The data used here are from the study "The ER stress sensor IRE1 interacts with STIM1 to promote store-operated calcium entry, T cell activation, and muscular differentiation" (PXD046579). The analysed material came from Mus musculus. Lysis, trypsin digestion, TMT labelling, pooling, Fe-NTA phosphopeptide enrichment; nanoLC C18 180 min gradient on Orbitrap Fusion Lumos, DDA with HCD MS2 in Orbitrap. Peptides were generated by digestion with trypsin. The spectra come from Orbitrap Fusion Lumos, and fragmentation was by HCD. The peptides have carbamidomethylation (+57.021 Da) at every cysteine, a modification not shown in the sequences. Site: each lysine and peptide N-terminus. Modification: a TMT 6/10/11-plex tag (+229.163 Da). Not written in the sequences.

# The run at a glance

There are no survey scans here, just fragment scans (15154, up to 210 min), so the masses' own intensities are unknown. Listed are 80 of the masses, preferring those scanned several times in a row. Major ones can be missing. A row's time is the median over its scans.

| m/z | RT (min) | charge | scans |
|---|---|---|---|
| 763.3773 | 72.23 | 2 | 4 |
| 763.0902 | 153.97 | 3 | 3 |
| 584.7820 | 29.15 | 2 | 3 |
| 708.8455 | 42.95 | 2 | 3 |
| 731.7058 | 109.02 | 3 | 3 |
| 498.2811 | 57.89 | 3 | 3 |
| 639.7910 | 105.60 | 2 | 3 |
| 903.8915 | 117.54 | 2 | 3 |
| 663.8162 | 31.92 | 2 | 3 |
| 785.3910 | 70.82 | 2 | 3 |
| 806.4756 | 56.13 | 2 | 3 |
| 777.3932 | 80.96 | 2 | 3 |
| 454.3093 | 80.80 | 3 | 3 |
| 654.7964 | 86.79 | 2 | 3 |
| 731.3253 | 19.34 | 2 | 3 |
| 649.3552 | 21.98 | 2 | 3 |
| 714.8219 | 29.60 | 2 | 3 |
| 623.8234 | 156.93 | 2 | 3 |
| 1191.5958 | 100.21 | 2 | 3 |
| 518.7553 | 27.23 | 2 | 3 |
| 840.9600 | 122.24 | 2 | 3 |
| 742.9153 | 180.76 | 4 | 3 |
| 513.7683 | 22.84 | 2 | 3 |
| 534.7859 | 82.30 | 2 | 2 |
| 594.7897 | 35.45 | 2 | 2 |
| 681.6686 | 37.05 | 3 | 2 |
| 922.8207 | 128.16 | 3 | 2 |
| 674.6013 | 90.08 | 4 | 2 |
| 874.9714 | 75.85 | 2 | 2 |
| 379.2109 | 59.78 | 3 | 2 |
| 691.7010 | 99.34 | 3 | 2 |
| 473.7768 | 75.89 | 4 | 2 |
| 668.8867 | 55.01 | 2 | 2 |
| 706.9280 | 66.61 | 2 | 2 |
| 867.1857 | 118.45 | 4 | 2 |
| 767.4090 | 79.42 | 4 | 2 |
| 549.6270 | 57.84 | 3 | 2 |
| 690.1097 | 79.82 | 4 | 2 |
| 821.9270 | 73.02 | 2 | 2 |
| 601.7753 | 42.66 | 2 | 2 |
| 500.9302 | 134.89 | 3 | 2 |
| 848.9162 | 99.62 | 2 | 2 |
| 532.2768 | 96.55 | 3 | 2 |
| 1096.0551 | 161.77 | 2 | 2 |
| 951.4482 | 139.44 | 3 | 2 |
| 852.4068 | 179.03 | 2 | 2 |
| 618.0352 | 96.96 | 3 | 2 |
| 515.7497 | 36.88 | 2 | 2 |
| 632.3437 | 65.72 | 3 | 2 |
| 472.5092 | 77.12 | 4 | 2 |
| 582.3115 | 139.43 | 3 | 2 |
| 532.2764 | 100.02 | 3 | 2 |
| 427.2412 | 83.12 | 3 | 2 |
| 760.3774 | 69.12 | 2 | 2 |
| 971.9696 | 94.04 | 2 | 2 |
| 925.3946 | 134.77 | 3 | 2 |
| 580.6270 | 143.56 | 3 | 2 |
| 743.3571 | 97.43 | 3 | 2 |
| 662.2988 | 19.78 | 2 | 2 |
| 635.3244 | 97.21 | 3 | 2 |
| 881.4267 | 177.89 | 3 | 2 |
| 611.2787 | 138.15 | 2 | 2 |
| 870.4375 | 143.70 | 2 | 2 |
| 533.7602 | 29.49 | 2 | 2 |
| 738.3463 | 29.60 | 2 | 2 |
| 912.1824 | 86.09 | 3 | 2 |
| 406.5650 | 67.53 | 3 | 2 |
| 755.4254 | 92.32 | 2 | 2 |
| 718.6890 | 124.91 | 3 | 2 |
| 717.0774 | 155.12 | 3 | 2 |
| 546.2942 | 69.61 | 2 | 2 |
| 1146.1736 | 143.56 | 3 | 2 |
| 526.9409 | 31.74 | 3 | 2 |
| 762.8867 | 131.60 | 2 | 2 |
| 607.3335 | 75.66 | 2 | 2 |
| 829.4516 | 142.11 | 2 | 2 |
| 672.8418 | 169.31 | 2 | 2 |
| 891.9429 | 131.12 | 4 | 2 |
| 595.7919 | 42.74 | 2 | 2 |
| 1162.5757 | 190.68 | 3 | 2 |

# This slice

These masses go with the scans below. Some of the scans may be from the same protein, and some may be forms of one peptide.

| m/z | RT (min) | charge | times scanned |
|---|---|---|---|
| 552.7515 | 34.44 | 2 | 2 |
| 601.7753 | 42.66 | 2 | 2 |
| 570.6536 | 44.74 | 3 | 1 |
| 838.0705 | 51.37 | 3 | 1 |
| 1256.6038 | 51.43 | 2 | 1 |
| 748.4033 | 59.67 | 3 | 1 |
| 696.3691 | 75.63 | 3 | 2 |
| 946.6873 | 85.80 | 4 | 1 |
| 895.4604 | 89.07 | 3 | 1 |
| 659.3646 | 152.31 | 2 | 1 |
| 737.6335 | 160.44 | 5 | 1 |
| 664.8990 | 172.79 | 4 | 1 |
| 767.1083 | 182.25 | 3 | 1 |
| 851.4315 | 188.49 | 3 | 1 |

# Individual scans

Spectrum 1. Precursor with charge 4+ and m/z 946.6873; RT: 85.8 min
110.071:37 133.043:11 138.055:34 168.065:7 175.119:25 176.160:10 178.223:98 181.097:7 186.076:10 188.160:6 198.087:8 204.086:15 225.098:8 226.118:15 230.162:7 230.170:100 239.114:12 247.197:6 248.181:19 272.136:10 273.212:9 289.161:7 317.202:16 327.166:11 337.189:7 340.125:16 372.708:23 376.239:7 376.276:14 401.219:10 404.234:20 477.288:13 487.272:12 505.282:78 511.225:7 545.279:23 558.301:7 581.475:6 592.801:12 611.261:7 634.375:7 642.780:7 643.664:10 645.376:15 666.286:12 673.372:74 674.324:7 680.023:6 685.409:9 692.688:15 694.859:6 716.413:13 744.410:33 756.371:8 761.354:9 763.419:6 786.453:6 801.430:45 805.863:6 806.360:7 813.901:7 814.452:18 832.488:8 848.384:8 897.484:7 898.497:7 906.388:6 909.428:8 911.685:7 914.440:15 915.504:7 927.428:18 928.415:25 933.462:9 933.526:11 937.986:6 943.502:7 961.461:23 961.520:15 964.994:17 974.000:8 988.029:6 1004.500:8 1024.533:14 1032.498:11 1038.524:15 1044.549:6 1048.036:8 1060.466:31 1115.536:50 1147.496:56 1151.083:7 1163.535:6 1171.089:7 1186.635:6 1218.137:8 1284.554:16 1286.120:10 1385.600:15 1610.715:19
Plausible peptides:
* SSTPAAGCAT(+79.97)PTEKEFPQTHSDPSSEQQNR (confidence 0.95)
Explained peaks: y1 (175.119), y2 (289.161), y4 (545.279), y5 (674.324), y6 (761.354), y7 (848.384), y9 (1060.466), y10 (1147.496), y11 (1284.554), y11²⁺ (642.780), y12 (1385.600), y14 (1610.715), y14²⁺ (805.863), y20²⁺ (1286.120), b1 (317.202), b2 (404.234), b3 (505.282), b5 (673.372), b6 (744.410), b7 (801.430), b8 (961.461), b9 (1032.498), y2-NH3 (272.136), y8-H2O (927.428), y8-NH3 (928.415), b3-H2O (487.272), b10-H3PO4 (1115.536), b15-H3PO4²⁺ (964.994), b16-H3PO4²⁺ (1038.524), b18-H3PO4²⁺ (1151.083), a2 (376.239), a3 (477.288), a5 (645.376), a6 (716.413), a8 (933.462), a9 (1004.500), int. HS (225.098), int. PQ (226.118), int. TH (239.114), int. PQT (327.166), int. HSD (340.125), int. KEF (634.375), int. PQTHSD (666.286), int. PTEK (685.409), int. EKEF (763.419), int. PTEKE (814.452), int. PTEKEF (961.520), immonium H (110.071), immonium C(cam) (133.043), cleaved tag (230.170), y14²⁺+i (806.360)

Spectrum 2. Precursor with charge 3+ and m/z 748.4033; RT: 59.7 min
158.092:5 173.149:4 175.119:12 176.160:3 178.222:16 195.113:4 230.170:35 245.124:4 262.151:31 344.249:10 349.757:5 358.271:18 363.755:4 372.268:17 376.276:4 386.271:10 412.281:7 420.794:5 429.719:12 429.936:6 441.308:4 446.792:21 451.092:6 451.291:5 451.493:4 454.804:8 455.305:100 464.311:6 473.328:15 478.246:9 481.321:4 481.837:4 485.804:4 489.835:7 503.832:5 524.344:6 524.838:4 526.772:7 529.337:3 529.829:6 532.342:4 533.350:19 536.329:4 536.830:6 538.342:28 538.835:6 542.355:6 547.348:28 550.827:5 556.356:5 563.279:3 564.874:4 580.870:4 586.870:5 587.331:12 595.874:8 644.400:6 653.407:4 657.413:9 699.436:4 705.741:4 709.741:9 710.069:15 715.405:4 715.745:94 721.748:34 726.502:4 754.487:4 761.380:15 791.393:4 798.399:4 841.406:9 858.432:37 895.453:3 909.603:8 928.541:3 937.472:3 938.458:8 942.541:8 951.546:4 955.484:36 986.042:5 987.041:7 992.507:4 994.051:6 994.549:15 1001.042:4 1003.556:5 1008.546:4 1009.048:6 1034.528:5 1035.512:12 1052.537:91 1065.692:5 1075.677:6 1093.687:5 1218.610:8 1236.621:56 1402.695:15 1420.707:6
Plausible peptides:
* RKPS(+79.97)PSPPPPTATESR (confidence 0.99)
Explained peaks: y1 (175.119), y2 (262.151), y5 (563.279), y7 (761.380), y8 (858.432), y8²⁺ (429.719), y9 (955.484), y9²⁺ (478.246), y10 (1052.537), y10²⁺ (526.772), y12 (1236.621), b1 (386.271), b2²⁺ (372.268), b3²⁺ (420.794), y1-NH3 (158.092), y2-NH3 (245.124), y8-NH3 (841.406), y9-H2O (937.472), y9-NH3 (938.458), y10-H2O (1034.528), y10-NH3 (1035.512), y12-H2O (1218.610), y14-H3PO4 (1402.695), b2-NH3 (726.502), b2-NH3²⁺ (363.755), b3-NH3²⁺ (412.281), b4-H3PO4 (909.603), b4-H3PO4²⁺ (455.305), b5-H3PO4²⁺ (503.832), b6-H3PO4 (1093.687), b6-H3PO4²⁺ (547.348), b6-H2O²⁺ (587.331), b7-H3PO4²⁺ (595.874), b8-H3PO4²⁺ (644.400), b14-H3PO4²⁺ (942.541), precursor-H3PO4³⁺ (715.745), int. PP (195.113), cleaved tag (230.170)

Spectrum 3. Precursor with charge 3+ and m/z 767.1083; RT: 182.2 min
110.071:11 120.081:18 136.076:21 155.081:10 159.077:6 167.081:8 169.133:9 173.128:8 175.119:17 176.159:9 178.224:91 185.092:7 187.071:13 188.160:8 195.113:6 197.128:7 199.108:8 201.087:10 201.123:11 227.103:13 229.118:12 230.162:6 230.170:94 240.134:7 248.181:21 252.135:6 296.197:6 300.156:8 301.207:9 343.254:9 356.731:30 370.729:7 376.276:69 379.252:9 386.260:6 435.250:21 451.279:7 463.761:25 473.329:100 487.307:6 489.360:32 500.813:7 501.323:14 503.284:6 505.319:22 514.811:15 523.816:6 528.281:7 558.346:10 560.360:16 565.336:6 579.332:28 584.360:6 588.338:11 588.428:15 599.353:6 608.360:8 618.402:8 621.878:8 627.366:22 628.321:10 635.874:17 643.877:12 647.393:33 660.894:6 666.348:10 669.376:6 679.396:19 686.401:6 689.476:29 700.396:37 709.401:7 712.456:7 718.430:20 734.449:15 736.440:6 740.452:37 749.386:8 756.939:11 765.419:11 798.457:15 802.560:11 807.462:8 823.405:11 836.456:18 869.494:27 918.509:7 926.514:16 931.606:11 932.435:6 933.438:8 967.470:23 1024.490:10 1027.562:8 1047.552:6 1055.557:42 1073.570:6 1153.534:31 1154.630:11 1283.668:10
Plausible peptides:
* T(+79.97)KSAAEELELTVLK (confidence 0.55)
* TKS(+79.97)AAEELELTVLK (confidence 0.45)
Explained peaks, assuming the first: y1 (376.276), y2 (489.360), y3 (588.428), y4 (689.476), y5 (802.560), y6 (931.606), b4 (926.514), b4²⁺ (463.761), b7²⁺ (628.321), b9²⁺ (749.386), b3-H3PO4²⁺ (379.252), b6-H3PO4²⁺ (514.811), b7-H3PO4²⁺ (579.332), b8-H3PO4²⁺ (635.874), b9-H3PO4²⁺ (700.396), b10-H3PO4²⁺ (756.939), b11-H3PO4²⁺ (807.462), a2 (740.452), precursor-H3PO4³⁺ (734.449), cleaved tag (230.170)

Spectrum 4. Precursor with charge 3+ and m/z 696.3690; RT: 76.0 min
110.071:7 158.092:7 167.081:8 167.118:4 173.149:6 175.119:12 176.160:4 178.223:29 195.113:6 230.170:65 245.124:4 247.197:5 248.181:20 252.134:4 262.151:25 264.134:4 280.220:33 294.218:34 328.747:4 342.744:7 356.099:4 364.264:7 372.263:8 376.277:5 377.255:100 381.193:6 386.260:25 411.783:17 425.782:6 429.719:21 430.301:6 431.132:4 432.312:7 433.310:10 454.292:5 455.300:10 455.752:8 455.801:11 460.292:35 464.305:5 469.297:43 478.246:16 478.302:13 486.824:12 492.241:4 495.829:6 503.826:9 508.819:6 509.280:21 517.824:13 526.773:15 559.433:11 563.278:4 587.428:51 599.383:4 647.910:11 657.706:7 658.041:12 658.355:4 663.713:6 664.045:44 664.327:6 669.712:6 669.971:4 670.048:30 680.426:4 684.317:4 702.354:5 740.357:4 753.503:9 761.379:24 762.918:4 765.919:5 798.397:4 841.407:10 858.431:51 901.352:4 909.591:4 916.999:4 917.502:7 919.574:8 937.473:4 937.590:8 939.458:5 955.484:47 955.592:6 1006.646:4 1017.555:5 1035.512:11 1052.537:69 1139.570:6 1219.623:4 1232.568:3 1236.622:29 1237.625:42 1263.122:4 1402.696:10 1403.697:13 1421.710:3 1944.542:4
Against scan 2, the neutral mass is about 156.10 Da lighter. Shared peaks include scan 2's y7, y8, y8²⁺, y9, y9²⁺, y10, y10²⁺ and y12. Shifted by that mass, divided by the ion's charge: scan 2's b2²⁺ to 294.218 (b1²⁺ here), b3²⁺ to 342.744 (b2²⁺ here).
Plausible peptides:
* KPS(+79.97)PSPPPPTATESR (confidence 0.99)
Explained peaks: y1 (175.119), y2 (262.151), y4 (492.241), y5 (563.278), y6 (664.327), y7 (761.379), y7²⁺ (381.193), y8 (858.431), y8²⁺ (429.719), y9 (955.484), y9²⁺ (478.246), y10 (1052.537), y10²⁺ (526.773), y11 (1139.570), y12 (1236.622), b1 (587.428), b1²⁺ (294.218), b2²⁺ (342.744), b10²⁺ (762.918), y1-NH3 (158.092), y2-NH3 (245.124), y8-NH3 (841.407), y9-H2O (937.473), y10-NH3 (1035.512), y14-H3PO4 (1402.696), b3-H3PO4 (753.503), b3-H3PO4²⁺ (377.255), b4-H3PO4²⁺ (425.782), b5-H3PO4 (937.590), b5-H2O (1017.555), b5-H3PO4²⁺ (469.297), b5-H2O²⁺ (509.280), b6-H3PO4²⁺ (517.824), a1 (559.433), precursor-H3PO4³⁺ (663.713), int. PP-CO (167.118), int. PP (195.113), cleaved tag (230.170), y12+i (1237.625), y14-H3PO4+i (1403.697)

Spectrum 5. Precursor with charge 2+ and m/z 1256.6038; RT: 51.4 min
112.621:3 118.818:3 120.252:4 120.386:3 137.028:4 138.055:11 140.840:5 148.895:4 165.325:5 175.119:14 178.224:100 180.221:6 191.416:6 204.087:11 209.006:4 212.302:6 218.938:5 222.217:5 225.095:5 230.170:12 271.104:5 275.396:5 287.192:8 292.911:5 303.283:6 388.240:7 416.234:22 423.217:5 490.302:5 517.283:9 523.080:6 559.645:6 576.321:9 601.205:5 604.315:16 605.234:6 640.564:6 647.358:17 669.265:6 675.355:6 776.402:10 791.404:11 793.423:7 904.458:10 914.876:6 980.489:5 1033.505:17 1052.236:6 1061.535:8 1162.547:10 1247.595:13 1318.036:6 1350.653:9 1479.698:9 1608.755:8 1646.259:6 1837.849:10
Plausible peptides:
* GETSATQEETSTAQAGTSTAQAR (confidence 0.99)
Explained peaks: y1 (175.119), y8 (791.404), y11 (1061.535), y14 (1350.653), y15 (1479.698), y16 (1608.755), y18 (1837.849), b1 (287.192), b2 (416.234), b3 (517.283), b4 (604.315), b5 (675.355), b6 (776.402), b7 (904.458), b8 (1033.505), b9 (1162.547), a2 (388.240), a4 (576.321), a5 (647.358), precursor-H2O²⁺ (1247.595), cleaved tag (230.170)

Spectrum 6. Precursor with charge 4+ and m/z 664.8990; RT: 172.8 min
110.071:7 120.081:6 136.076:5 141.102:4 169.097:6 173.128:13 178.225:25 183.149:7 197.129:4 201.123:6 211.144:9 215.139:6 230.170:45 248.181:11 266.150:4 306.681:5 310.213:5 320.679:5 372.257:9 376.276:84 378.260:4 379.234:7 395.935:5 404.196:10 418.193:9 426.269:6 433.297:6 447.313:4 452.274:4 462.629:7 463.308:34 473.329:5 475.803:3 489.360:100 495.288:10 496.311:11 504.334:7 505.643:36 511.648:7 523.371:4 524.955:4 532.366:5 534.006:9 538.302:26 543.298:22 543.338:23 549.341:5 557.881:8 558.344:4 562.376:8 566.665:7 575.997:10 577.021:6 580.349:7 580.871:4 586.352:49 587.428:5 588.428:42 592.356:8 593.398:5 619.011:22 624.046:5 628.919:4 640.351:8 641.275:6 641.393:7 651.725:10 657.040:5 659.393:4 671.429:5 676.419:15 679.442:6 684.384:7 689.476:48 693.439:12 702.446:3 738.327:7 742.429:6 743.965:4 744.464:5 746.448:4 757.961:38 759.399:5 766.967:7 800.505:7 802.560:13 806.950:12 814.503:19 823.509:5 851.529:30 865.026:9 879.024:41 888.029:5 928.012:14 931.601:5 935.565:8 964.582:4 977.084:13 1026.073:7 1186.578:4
Plausible peptides:
* KTKS(+79.97)AAEELELTVLK (confidence 0.90)
* KT(+79.97)KSAAEELELTVLK (confidence 0.10)
Explained peaks, assuming the first: y1 (376.276), y2 (489.360), y3 (588.428), y4 (689.476), y5 (802.560), y6 (931.601), y13³⁺ (657.040), b1 (587.428), b3²⁺ (523.371), b6³⁺ (452.274), b7²⁺ (742.429), b7³⁺ (495.288), b8²⁺ (806.950), b8³⁺ (538.302), b9³⁺ (575.997), b10²⁺ (928.012), b10³⁺ (619.011), b4-H3PO4²⁺ (557.881), b5-H3PO4²⁺ (593.398), b6-H3PO4²⁺ (628.919), b7-H3PO4²⁺ (693.439), b8-H3PO4²⁺ (757.961), b9-H3PO4²⁺ (814.503), b10-H3PO4²⁺ (879.024), b11-H3PO4²⁺ (935.565), b12-H2O²⁺ (1026.073), int. TV-CO (173.128), int. LT-H2O (197.129), int. TV (201.123), int. LT (215.139), cleaved tag (230.170)

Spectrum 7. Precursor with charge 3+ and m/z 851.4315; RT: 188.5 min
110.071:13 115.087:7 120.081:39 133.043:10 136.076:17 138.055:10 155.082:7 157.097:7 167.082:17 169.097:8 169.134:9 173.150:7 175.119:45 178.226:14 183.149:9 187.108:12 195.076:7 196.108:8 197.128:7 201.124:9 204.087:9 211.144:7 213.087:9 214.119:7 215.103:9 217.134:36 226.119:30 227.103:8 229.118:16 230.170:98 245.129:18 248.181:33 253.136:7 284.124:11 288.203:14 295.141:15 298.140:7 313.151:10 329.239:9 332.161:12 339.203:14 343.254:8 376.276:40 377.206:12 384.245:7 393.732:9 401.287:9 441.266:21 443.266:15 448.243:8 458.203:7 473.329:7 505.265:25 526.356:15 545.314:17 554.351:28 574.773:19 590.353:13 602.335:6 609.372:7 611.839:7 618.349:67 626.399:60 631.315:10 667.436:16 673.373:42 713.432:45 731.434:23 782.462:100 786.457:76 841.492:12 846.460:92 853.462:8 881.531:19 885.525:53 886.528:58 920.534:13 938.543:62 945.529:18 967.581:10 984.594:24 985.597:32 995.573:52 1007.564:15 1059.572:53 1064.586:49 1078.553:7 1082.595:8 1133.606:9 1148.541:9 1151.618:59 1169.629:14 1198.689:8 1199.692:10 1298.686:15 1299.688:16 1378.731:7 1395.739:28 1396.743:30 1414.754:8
Plausible peptides:
* M(+15.99)AGILDVNPFSGS(+79.97)PQSPQLIR (confidence 0.98)
Explained peaks: y1 (175.119), y2 (288.203), y3 (401.287), y5 (626.399), y6 (713.432), y7 (841.492), y8 (938.543), b1 (377.206), b2 (448.243), b3 (505.265), b4 (618.349), b5 (731.434), b6 (846.460), b7 (945.529), b8 (1059.572), y5-NH3 (609.372), y8-H2O (920.534), y9-H3PO4 (1007.564), y10-H3PO4 (1064.586), y11-H3PO4 (1151.618), y12-H3PO4 (1298.686), y13-H3PO4 (1395.739), b2-CH4SO (384.245), b3-CH4SO (441.266), b4-CH4SO (554.351), b5-CH4SO (667.436), b6-CH4SO (782.462), b7-CH4SO (881.531), b8-CH4SO (995.573), a4 (590.353), int. PQS-H2O (295.141), int. PQS (313.151), int. PFS (332.161), int. PQL (339.203), immonium F (120.081), cleaved tag (230.170), y12-H3PO4+i (1299.688), y13-H3PO4+i (1396.743)

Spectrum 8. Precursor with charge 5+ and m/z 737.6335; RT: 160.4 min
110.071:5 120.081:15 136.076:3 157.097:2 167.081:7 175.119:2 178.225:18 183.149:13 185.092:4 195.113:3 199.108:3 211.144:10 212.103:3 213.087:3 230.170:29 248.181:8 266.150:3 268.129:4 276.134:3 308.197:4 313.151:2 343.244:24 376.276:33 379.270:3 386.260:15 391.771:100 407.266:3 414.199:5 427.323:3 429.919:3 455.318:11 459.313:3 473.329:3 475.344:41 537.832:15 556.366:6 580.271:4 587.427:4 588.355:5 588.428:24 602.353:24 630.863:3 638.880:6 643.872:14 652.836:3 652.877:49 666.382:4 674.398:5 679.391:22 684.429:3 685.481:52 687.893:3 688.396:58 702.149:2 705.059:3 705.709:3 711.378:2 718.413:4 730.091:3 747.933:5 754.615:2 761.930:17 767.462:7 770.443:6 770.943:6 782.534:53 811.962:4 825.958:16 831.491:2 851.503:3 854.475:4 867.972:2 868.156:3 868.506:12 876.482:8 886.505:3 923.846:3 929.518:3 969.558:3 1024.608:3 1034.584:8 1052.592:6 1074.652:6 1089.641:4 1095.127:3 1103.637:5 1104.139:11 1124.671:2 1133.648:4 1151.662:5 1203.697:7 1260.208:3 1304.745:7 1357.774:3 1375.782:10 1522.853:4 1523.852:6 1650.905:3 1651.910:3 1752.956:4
Plausible peptides:
* KLSSAEETAFQTPKPSQTPSVPPLVK (confidence 0.99)
Explained peaks: y1 (376.276), y2 (475.344), y3 (588.428), y4 (685.481), y4²⁺ (343.244), y5 (782.534), y5²⁺ (391.771), b1 (587.427), b6 (1074.652), b6²⁺ (537.832), b7 (1203.697), b7²⁺ (602.353), b8 (1304.745), b8²⁺ (652.877), b9 (1375.782), b9²⁺ (688.396), b10 (1522.853), b10²⁺ (761.930), b11 (1650.905), b11²⁺ (825.958), b12²⁺ (876.482), b14²⁺ (1103.637), b8-H2O²⁺ (643.872), b9-H2O (1357.774), b9-H2O²⁺ (679.391), b12-NH3²⁺ (867.972), b14-NH3²⁺ (1095.127), int. PS-CO (157.097), int. PS-H2O (167.081), int. PL-CO (183.149), int. PS (185.092), int. PP (195.113), int. TP (199.108), int. PL (211.144), int. FQ (276.134), int. PPL (308.197), int. PSQ (313.151), int. VPPL (407.266), int. PSQT (414.199), int. PK-CO (427.323), int. PK (455.318), int. TPK (556.366), int. QTPK (684.429), int. PKPSQ (767.462), int. PKPSQT (868.506), immonium F (120.081), cleaved tag (230.170), b14²⁺+i (1104.139), b10+i (1523.852), b11+i (1651.910)

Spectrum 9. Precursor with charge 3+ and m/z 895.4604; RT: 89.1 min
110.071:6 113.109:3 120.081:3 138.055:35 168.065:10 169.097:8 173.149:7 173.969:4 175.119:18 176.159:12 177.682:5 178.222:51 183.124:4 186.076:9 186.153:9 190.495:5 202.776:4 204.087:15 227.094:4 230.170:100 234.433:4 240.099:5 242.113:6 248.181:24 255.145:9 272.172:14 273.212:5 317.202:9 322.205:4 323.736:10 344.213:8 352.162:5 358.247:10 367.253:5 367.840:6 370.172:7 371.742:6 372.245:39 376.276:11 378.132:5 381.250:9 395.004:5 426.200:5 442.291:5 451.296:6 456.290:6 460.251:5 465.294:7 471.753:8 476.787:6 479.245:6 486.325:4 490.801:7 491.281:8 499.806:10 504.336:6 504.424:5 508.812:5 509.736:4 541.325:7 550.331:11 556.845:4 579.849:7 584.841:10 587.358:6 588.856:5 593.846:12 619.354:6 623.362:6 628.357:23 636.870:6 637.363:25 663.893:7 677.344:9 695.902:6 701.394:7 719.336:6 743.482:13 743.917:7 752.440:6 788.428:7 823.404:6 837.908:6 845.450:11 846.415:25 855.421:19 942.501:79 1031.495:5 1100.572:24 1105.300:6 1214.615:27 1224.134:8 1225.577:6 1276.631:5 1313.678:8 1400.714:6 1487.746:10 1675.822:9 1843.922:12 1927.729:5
Plausible peptides:
* SKS(+79.97)PASTSSVNGTPGSQLSTPR (confidence 0.98)
Explained peaks: y1 (175.119), y2 (272.172), y4 (460.251), y6 (701.394), y7 (788.428), y8 (845.450), y9 (942.501), y9²⁺ (471.753), y11 (1100.572), y12 (1214.615), y13 (1313.678), y14 (1400.714), y15 (1487.746), y17 (1675.822), y19 (1843.922), b1 (317.202), y2-NH3 (255.145), b3-H3PO4 (743.482), b3-H3PO4²⁺ (372.245), b5-H3PO4²⁺ (456.290), b6-H3PO4²⁺ (499.806), b7-H3PO4²⁺ (550.331), b8-H3PO4²⁺ (593.846), b9-H3PO4²⁺ (637.363), b9-H2O²⁺ (677.344), b11-H3PO4²⁺ (743.917), int. PGS (242.113), int. NGTP (370.172), cleaved tag (230.170)

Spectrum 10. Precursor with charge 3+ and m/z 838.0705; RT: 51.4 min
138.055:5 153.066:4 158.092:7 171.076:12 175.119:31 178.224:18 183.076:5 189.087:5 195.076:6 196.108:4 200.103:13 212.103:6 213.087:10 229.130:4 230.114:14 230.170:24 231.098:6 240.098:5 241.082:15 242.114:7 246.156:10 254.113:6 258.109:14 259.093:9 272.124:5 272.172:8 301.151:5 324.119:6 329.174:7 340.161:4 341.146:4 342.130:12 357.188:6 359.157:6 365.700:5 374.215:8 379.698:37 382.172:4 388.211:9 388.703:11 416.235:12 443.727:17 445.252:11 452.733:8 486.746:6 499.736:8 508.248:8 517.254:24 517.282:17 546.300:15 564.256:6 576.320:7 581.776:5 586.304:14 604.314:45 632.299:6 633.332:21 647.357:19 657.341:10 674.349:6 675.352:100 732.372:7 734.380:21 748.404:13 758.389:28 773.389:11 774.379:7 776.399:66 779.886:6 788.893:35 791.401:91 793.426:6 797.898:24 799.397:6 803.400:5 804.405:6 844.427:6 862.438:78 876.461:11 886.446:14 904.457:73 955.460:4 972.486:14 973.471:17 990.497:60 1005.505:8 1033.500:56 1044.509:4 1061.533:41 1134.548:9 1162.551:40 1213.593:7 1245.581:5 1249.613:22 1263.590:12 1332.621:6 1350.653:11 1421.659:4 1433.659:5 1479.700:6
Same neutral mass as scan 5, at another charge and at about the same time. Recurring here: scan 5's b7, b8, b9, y1, y8, y11, y14 and y15.
Plausible peptides:
* GETSATQEETSTAQAGTSTAQAR (confidence 0.99)
Explained peaks: y1 (175.119), y2 (246.156), y3 (374.215), y4 (445.252), y5 (546.300), y6 (633.332), y7 (734.380), y8 (791.401), y9 (862.438), y10 (990.497), y11 (1061.533), y13 (1249.613), y14 (1350.653), y15 (1479.700), b2 (416.235), b3 (517.282), b4 (604.314), b5 (675.352), b6 (776.399), b7 (904.457), b8 (1033.500), b9 (1162.551), b10 (1263.590), y1-NH3 (158.092), y2-NH3 (229.130), y3-NH3 (357.188), y8-H2O (773.389), y8-NH3 (774.379), y9-H2O (844.427), y10-H2O (972.486), y10-NH3 (973.471), y10-H2O²⁺ (486.746), y11-NH3 (1044.509), b4-H2O (586.304), b5-H2O (657.341), b6-H2O (758.389), b7-H2O (886.446), b10-H2O (1245.581), b11-H2O (1332.621), b12-H2O (1433.659), a4 (576.320), a5 (647.357), a6 (748.404), a7 (876.461), a8 (1005.505), a9 (1134.548), int. TS-H2O (171.076), int. TS (189.087), int. AQ (200.103), int. TQ-H2O (212.103), int. ET-H2O (213.087), int. TQ (230.114), int. ET (231.098), int. QE-H2O (240.098), int. EE-H2O (241.082), int. QE (258.109), int. EE (259.093), int. ATQ (301.151), int. TQE-H2O (341.146), int. TQE (359.157), cleaved tag (230.170)

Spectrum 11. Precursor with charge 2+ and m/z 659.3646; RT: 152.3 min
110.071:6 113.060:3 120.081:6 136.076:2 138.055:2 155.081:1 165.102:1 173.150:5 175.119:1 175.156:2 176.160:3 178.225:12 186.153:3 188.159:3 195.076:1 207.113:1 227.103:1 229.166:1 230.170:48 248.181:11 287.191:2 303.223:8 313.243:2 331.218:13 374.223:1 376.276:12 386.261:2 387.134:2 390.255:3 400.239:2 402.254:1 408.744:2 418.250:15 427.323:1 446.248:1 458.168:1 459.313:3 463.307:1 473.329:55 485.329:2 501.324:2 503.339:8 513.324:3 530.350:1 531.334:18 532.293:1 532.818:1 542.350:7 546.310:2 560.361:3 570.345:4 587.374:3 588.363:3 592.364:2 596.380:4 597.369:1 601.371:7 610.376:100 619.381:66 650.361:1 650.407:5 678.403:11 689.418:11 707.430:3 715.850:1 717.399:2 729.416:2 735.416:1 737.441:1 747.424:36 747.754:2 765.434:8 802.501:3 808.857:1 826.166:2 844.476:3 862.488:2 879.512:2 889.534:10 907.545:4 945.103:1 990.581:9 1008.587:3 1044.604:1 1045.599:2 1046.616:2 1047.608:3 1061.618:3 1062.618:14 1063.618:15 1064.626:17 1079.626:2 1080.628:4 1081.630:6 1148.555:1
Plausible peptides:
* TSLFS(+79.97)PK (confidence 0.99)
Explained peaks: y1 (376.276), y2 (473.329), b1 (331.218), b2 (418.250), b3 (531.334), b4 (678.403), y3-H3PO4 (542.350), y4-H3PO4 (689.418), y5-H3PO4 (802.501), y6-H3PO4 (889.534), b2-H2O (400.239), b3-H2O (513.324), b5-H3PO4 (747.424), b6-H3PO4 (844.476), a1 (303.223), a2 (390.255), a3 (503.339), a4 (650.407), precursor-H3PO4²⁺ (610.376), precursor-H2O²⁺ (650.361), immonium F (120.081), cleaved tag (230.170)

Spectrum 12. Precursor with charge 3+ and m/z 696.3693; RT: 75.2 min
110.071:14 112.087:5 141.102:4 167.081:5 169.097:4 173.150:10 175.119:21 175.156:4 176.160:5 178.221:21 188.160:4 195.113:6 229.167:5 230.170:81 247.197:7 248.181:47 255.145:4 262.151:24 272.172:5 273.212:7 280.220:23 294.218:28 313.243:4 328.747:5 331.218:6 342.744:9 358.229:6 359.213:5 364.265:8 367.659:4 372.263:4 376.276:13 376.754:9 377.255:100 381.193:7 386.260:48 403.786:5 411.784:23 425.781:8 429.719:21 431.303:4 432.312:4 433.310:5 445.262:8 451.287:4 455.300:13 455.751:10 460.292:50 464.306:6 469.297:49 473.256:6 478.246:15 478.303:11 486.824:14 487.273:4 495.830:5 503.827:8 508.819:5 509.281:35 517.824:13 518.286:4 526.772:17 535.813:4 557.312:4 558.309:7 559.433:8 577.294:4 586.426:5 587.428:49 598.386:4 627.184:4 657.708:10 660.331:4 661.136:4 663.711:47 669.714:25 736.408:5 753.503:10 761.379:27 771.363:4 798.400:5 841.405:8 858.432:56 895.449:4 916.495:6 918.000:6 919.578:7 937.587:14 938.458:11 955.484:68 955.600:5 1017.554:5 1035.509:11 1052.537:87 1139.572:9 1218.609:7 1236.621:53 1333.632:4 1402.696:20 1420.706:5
Same precursor as scan 4. Shared peaks include that scan's y8, y8²⁺, y9, y9²⁺, y10, y10²⁺, y11 and y12.
Plausible peptides:
* KPS(+79.97)PSPPPPTATESR (confidence 0.99)
Explained peaks: y1 (175.119), y2 (262.151), y7 (761.379), y7²⁺ (381.193), y8 (858.432), y8²⁺ (429.719), y9 (955.484), y9²⁺ (478.246), y10 (1052.537), y10²⁺ (526.772), y11 (1139.572), y12 (1236.621), b1 (587.428), b1²⁺ (294.218), b2²⁺ (342.744), b5²⁺ (518.286), y8-NH3 (841.405), y9-NH3 (938.458), y10-NH3 (1035.509), y12-H2O (1218.609), y14-H3PO4 (1402.696), b3-H3PO4 (753.503), b3-H3PO4²⁺ (377.255), b4-H3PO4²⁺ (425.781), b5-H3PO4 (937.587), b5-H2O (1017.554), b5-H3PO4²⁺ (469.297), b5-H2O²⁺ (509.281), b6-H3PO4²⁺ (517.824), a1 (559.433), precursor-H3PO4³⁺ (663.711), int. PP (195.113), immonium R-NH3 (112.087), cleaved tag (230.170)

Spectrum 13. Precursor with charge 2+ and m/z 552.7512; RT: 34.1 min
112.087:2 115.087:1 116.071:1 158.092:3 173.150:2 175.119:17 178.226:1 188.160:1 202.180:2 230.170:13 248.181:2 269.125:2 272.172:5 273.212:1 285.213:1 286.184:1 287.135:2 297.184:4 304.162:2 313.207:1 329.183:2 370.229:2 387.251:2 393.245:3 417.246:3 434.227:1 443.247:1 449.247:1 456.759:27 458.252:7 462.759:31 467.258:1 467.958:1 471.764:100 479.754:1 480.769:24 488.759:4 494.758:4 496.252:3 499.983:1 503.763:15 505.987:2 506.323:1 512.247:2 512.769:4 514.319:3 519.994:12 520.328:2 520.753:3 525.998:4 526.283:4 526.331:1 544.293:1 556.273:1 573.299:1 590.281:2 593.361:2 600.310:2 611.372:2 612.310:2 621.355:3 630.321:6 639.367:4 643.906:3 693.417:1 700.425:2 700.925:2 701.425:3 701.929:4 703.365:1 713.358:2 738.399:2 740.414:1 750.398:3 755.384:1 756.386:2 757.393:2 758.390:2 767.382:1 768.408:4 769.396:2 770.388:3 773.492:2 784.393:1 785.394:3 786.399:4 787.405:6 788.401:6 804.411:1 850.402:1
Plausible peptides:
* M(+15.99)GS(+79.97)SIER (confidence 0.80)
* M(+15.99)GSS(+79.97)LER (confidence 0.05)
* M(+15.99)GS(+79.97)SLER (confidence 0.05)
Explained peaks, assuming the first: y1 (175.119), y2 (304.162), y3 (417.246), b2 (434.227), y1-NH3 (158.092), y2-NH3 (287.135), y5-H3PO4 (573.299), y6-H3PO4 (630.321), b2-CH4SO (370.229), b4-H3PO4 (590.281), b5-H3PO4 (703.365), precursor-H3PO4²⁺ (503.763), precursor-CH4SO²⁺ (520.753), immonium R-NH3 (112.087), cleaved tag (230.170)

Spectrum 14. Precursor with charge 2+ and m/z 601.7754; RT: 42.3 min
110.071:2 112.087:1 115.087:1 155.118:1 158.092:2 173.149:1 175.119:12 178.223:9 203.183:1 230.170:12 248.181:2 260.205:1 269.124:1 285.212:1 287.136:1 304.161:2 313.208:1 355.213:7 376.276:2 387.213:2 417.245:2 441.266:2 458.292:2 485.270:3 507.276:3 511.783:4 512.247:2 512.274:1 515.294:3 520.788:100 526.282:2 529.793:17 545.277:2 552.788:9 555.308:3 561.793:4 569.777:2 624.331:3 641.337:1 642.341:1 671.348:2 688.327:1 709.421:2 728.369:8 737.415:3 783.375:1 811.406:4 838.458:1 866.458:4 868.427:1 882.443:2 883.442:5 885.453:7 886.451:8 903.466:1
Plausible peptides:
* M(+15.99)GANS(+79.97)LER (confidence 0.90)
Explained peaks: y1 (175.119), y2 (304.161), y3 (417.245), y1-NH3 (158.092), y2-NH3 (287.136), y6-H3PO4 (671.348), y7-H3PO4 (728.369), b3-CH4SO (441.266), b4-CH4SO (555.308), b5-H3PO4 (688.327), precursor-H3PO4²⁺ (552.788), precursor-CH4SO²⁺ (569.777), immonium R-NH3 (112.087), cleaved tag (230.170)

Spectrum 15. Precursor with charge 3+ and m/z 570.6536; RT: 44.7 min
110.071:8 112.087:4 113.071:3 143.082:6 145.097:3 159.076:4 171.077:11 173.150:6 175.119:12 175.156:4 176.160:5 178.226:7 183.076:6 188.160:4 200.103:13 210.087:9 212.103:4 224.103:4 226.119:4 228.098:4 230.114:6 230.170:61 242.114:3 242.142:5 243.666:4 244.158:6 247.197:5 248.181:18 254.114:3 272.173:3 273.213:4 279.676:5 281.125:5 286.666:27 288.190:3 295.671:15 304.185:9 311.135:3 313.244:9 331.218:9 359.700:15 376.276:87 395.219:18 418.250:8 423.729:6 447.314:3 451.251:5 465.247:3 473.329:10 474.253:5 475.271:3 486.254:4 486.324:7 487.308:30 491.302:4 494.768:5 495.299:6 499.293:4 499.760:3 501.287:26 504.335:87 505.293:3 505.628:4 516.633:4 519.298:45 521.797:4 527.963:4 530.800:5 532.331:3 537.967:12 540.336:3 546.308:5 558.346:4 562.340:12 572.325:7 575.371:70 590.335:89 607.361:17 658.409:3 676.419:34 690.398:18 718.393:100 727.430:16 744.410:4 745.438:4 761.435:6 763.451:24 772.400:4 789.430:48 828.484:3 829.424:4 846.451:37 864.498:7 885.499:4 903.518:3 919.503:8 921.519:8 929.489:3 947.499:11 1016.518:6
Plausible peptides:
* TSTAQAGTSTAQK (confidence 0.99)
Explained peaks: y1 (376.276), y2 (504.335), y3 (575.371), y3²⁺ (288.190), y4 (676.419), y5 (763.451), y6 (864.498), y7 (921.519), b1 (331.218), b2 (418.250), b3 (519.298), b4 (590.335), b5 (718.393), b6 (789.430), b7 (846.451), b8 (947.499), y2-H2O (486.324), y2-NH3 (487.308), y2-NH3²⁺ (244.158), y3-NH3 (558.346), y3-NH3²⁺ (279.676), y4-H2O (658.409), y5-H2O (745.438), b3-H2O (501.287), b4-H2O (572.325), b6-NH3 (772.400), b7-NH3 (829.424), b8-H2O (929.489), b9-H2O (1016.518), a3 (491.302), a4 (562.340), a5 (690.398), a6 (761.435), a8 (919.503), int. GT (159.076), int. AQ (200.103), int. AGT-H2O (212.103), int. AGT (230.114), cleaved tag (230.170)

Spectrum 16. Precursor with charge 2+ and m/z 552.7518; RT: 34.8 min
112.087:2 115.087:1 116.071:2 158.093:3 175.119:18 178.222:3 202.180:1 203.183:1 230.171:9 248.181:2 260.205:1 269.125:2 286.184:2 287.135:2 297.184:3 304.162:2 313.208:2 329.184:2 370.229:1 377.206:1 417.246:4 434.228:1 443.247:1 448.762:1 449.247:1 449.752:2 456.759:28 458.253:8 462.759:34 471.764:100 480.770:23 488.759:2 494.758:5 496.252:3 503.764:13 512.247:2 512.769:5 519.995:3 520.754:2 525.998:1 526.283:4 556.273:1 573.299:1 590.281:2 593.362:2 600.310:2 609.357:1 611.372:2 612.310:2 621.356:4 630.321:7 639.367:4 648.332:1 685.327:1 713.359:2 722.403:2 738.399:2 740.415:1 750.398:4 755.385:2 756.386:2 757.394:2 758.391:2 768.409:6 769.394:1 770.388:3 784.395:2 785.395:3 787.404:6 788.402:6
Plausible peptides:
* M(+15.99)GS(+79.97)SIER (confidence 0.80)
* M(+15.99)GSS(+79.97)LER (confidence 0.05)
* M(+15.99)GS(+79.97)SLER (confidence 0.05)
Explained peaks, assuming the first: y1 (175.119), y2 (304.162), y3 (417.246), b1 (377.206), b2 (434.228), y1-NH3 (158.093), y2-NH3 (287.135), y5-H3PO4 (573.299), y6-H3PO4 (630.321), b2-CH4SO (370.229), b4-H3PO4 (590.281), precursor-H3PO4²⁺ (503.764), precursor-CH4SO²⁺ (520.754), immonium R-NH3 (112.087), cleaved tag (230.171)

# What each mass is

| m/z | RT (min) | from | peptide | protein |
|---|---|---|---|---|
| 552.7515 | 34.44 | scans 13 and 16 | M(+15.99)GS(+79.97)SIER (site uncertain) | Hnrnpm |
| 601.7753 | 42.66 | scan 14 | M(+15.99)GANS(+79.97)LER | Hnrnpm |
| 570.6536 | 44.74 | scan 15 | TSTAQAGTSTAQK | Ifi204 (or a close relative) |
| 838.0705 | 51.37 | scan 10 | GETSATQEETSTAQAGTSTAQAR | Ifi204 |
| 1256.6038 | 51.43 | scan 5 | GETSATQEETSTAQAGTSTAQAR | Ifi204 |
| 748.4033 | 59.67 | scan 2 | RKPS(+79.97)PSPPPPTATESR | Smarcc1 |
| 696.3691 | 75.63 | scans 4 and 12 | KPS(+79.97)PSPPPPTATESR | Smarcc1 |
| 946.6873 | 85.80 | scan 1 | SSTPAAGCAT(+79.97)PTEKEFPQTHSDPSSEQQNR | Nr3c1 |
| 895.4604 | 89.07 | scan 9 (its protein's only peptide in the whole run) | SKS(+79.97)PASTSSVNGTPGSQLSTPR | Dclk1 (rests on one peptide) |
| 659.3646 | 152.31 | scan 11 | TSLFS(+79.97)PK | Ndc1 |
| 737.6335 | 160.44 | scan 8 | KLSSAEETAFQTPKPSQTPSVPPLVK | Ndc1 |
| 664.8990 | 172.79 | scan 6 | KTKS(+79.97)AAEELELTVLK (site uncertain) | Ctnnal1 |
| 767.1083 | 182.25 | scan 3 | T(+79.97)KSAAEELELTVLK (site uncertain) | Ctnnal1 |
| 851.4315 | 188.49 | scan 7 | M(+15.99)AGILDVNPFSGS(+79.97)PQSPQLIR | Ndc1 |

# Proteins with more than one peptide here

- Scans 2, 4 and 12: 2 peptides of SWI/SNF complex subunit SMARCC1 (Smarcc1, P97496). These scans cover residues 324-339 of its 1104 residues.
- Scans 3 and 6: 2 peptides of Alpha-catulin (Ctnnal1, O88327). These scans cover residues 370-384 of its 731 residues.
- Scans 5, 10 and 15: 2 peptides of Interferon-activable protein 204 (Ifi204, P0DOV2). These scans cover residues 120-155 of its 619 residues. 1 of the peptides could also come from a close relative.
- Scans 7, 8 and 11: 3 peptides of Nucleoporin NDC1 (Ndc1, Q8VCB1). These scans cover residues 404-436 and 458-478 of its 673 residues.
- Scans 13, 14 and 16: 2 peptides of Heterogeneous nuclear ribonucleoprotein M (Hnrnpm, Q9D0E1). These scans cover residues 449-455 and 570-577 of its 729 residues.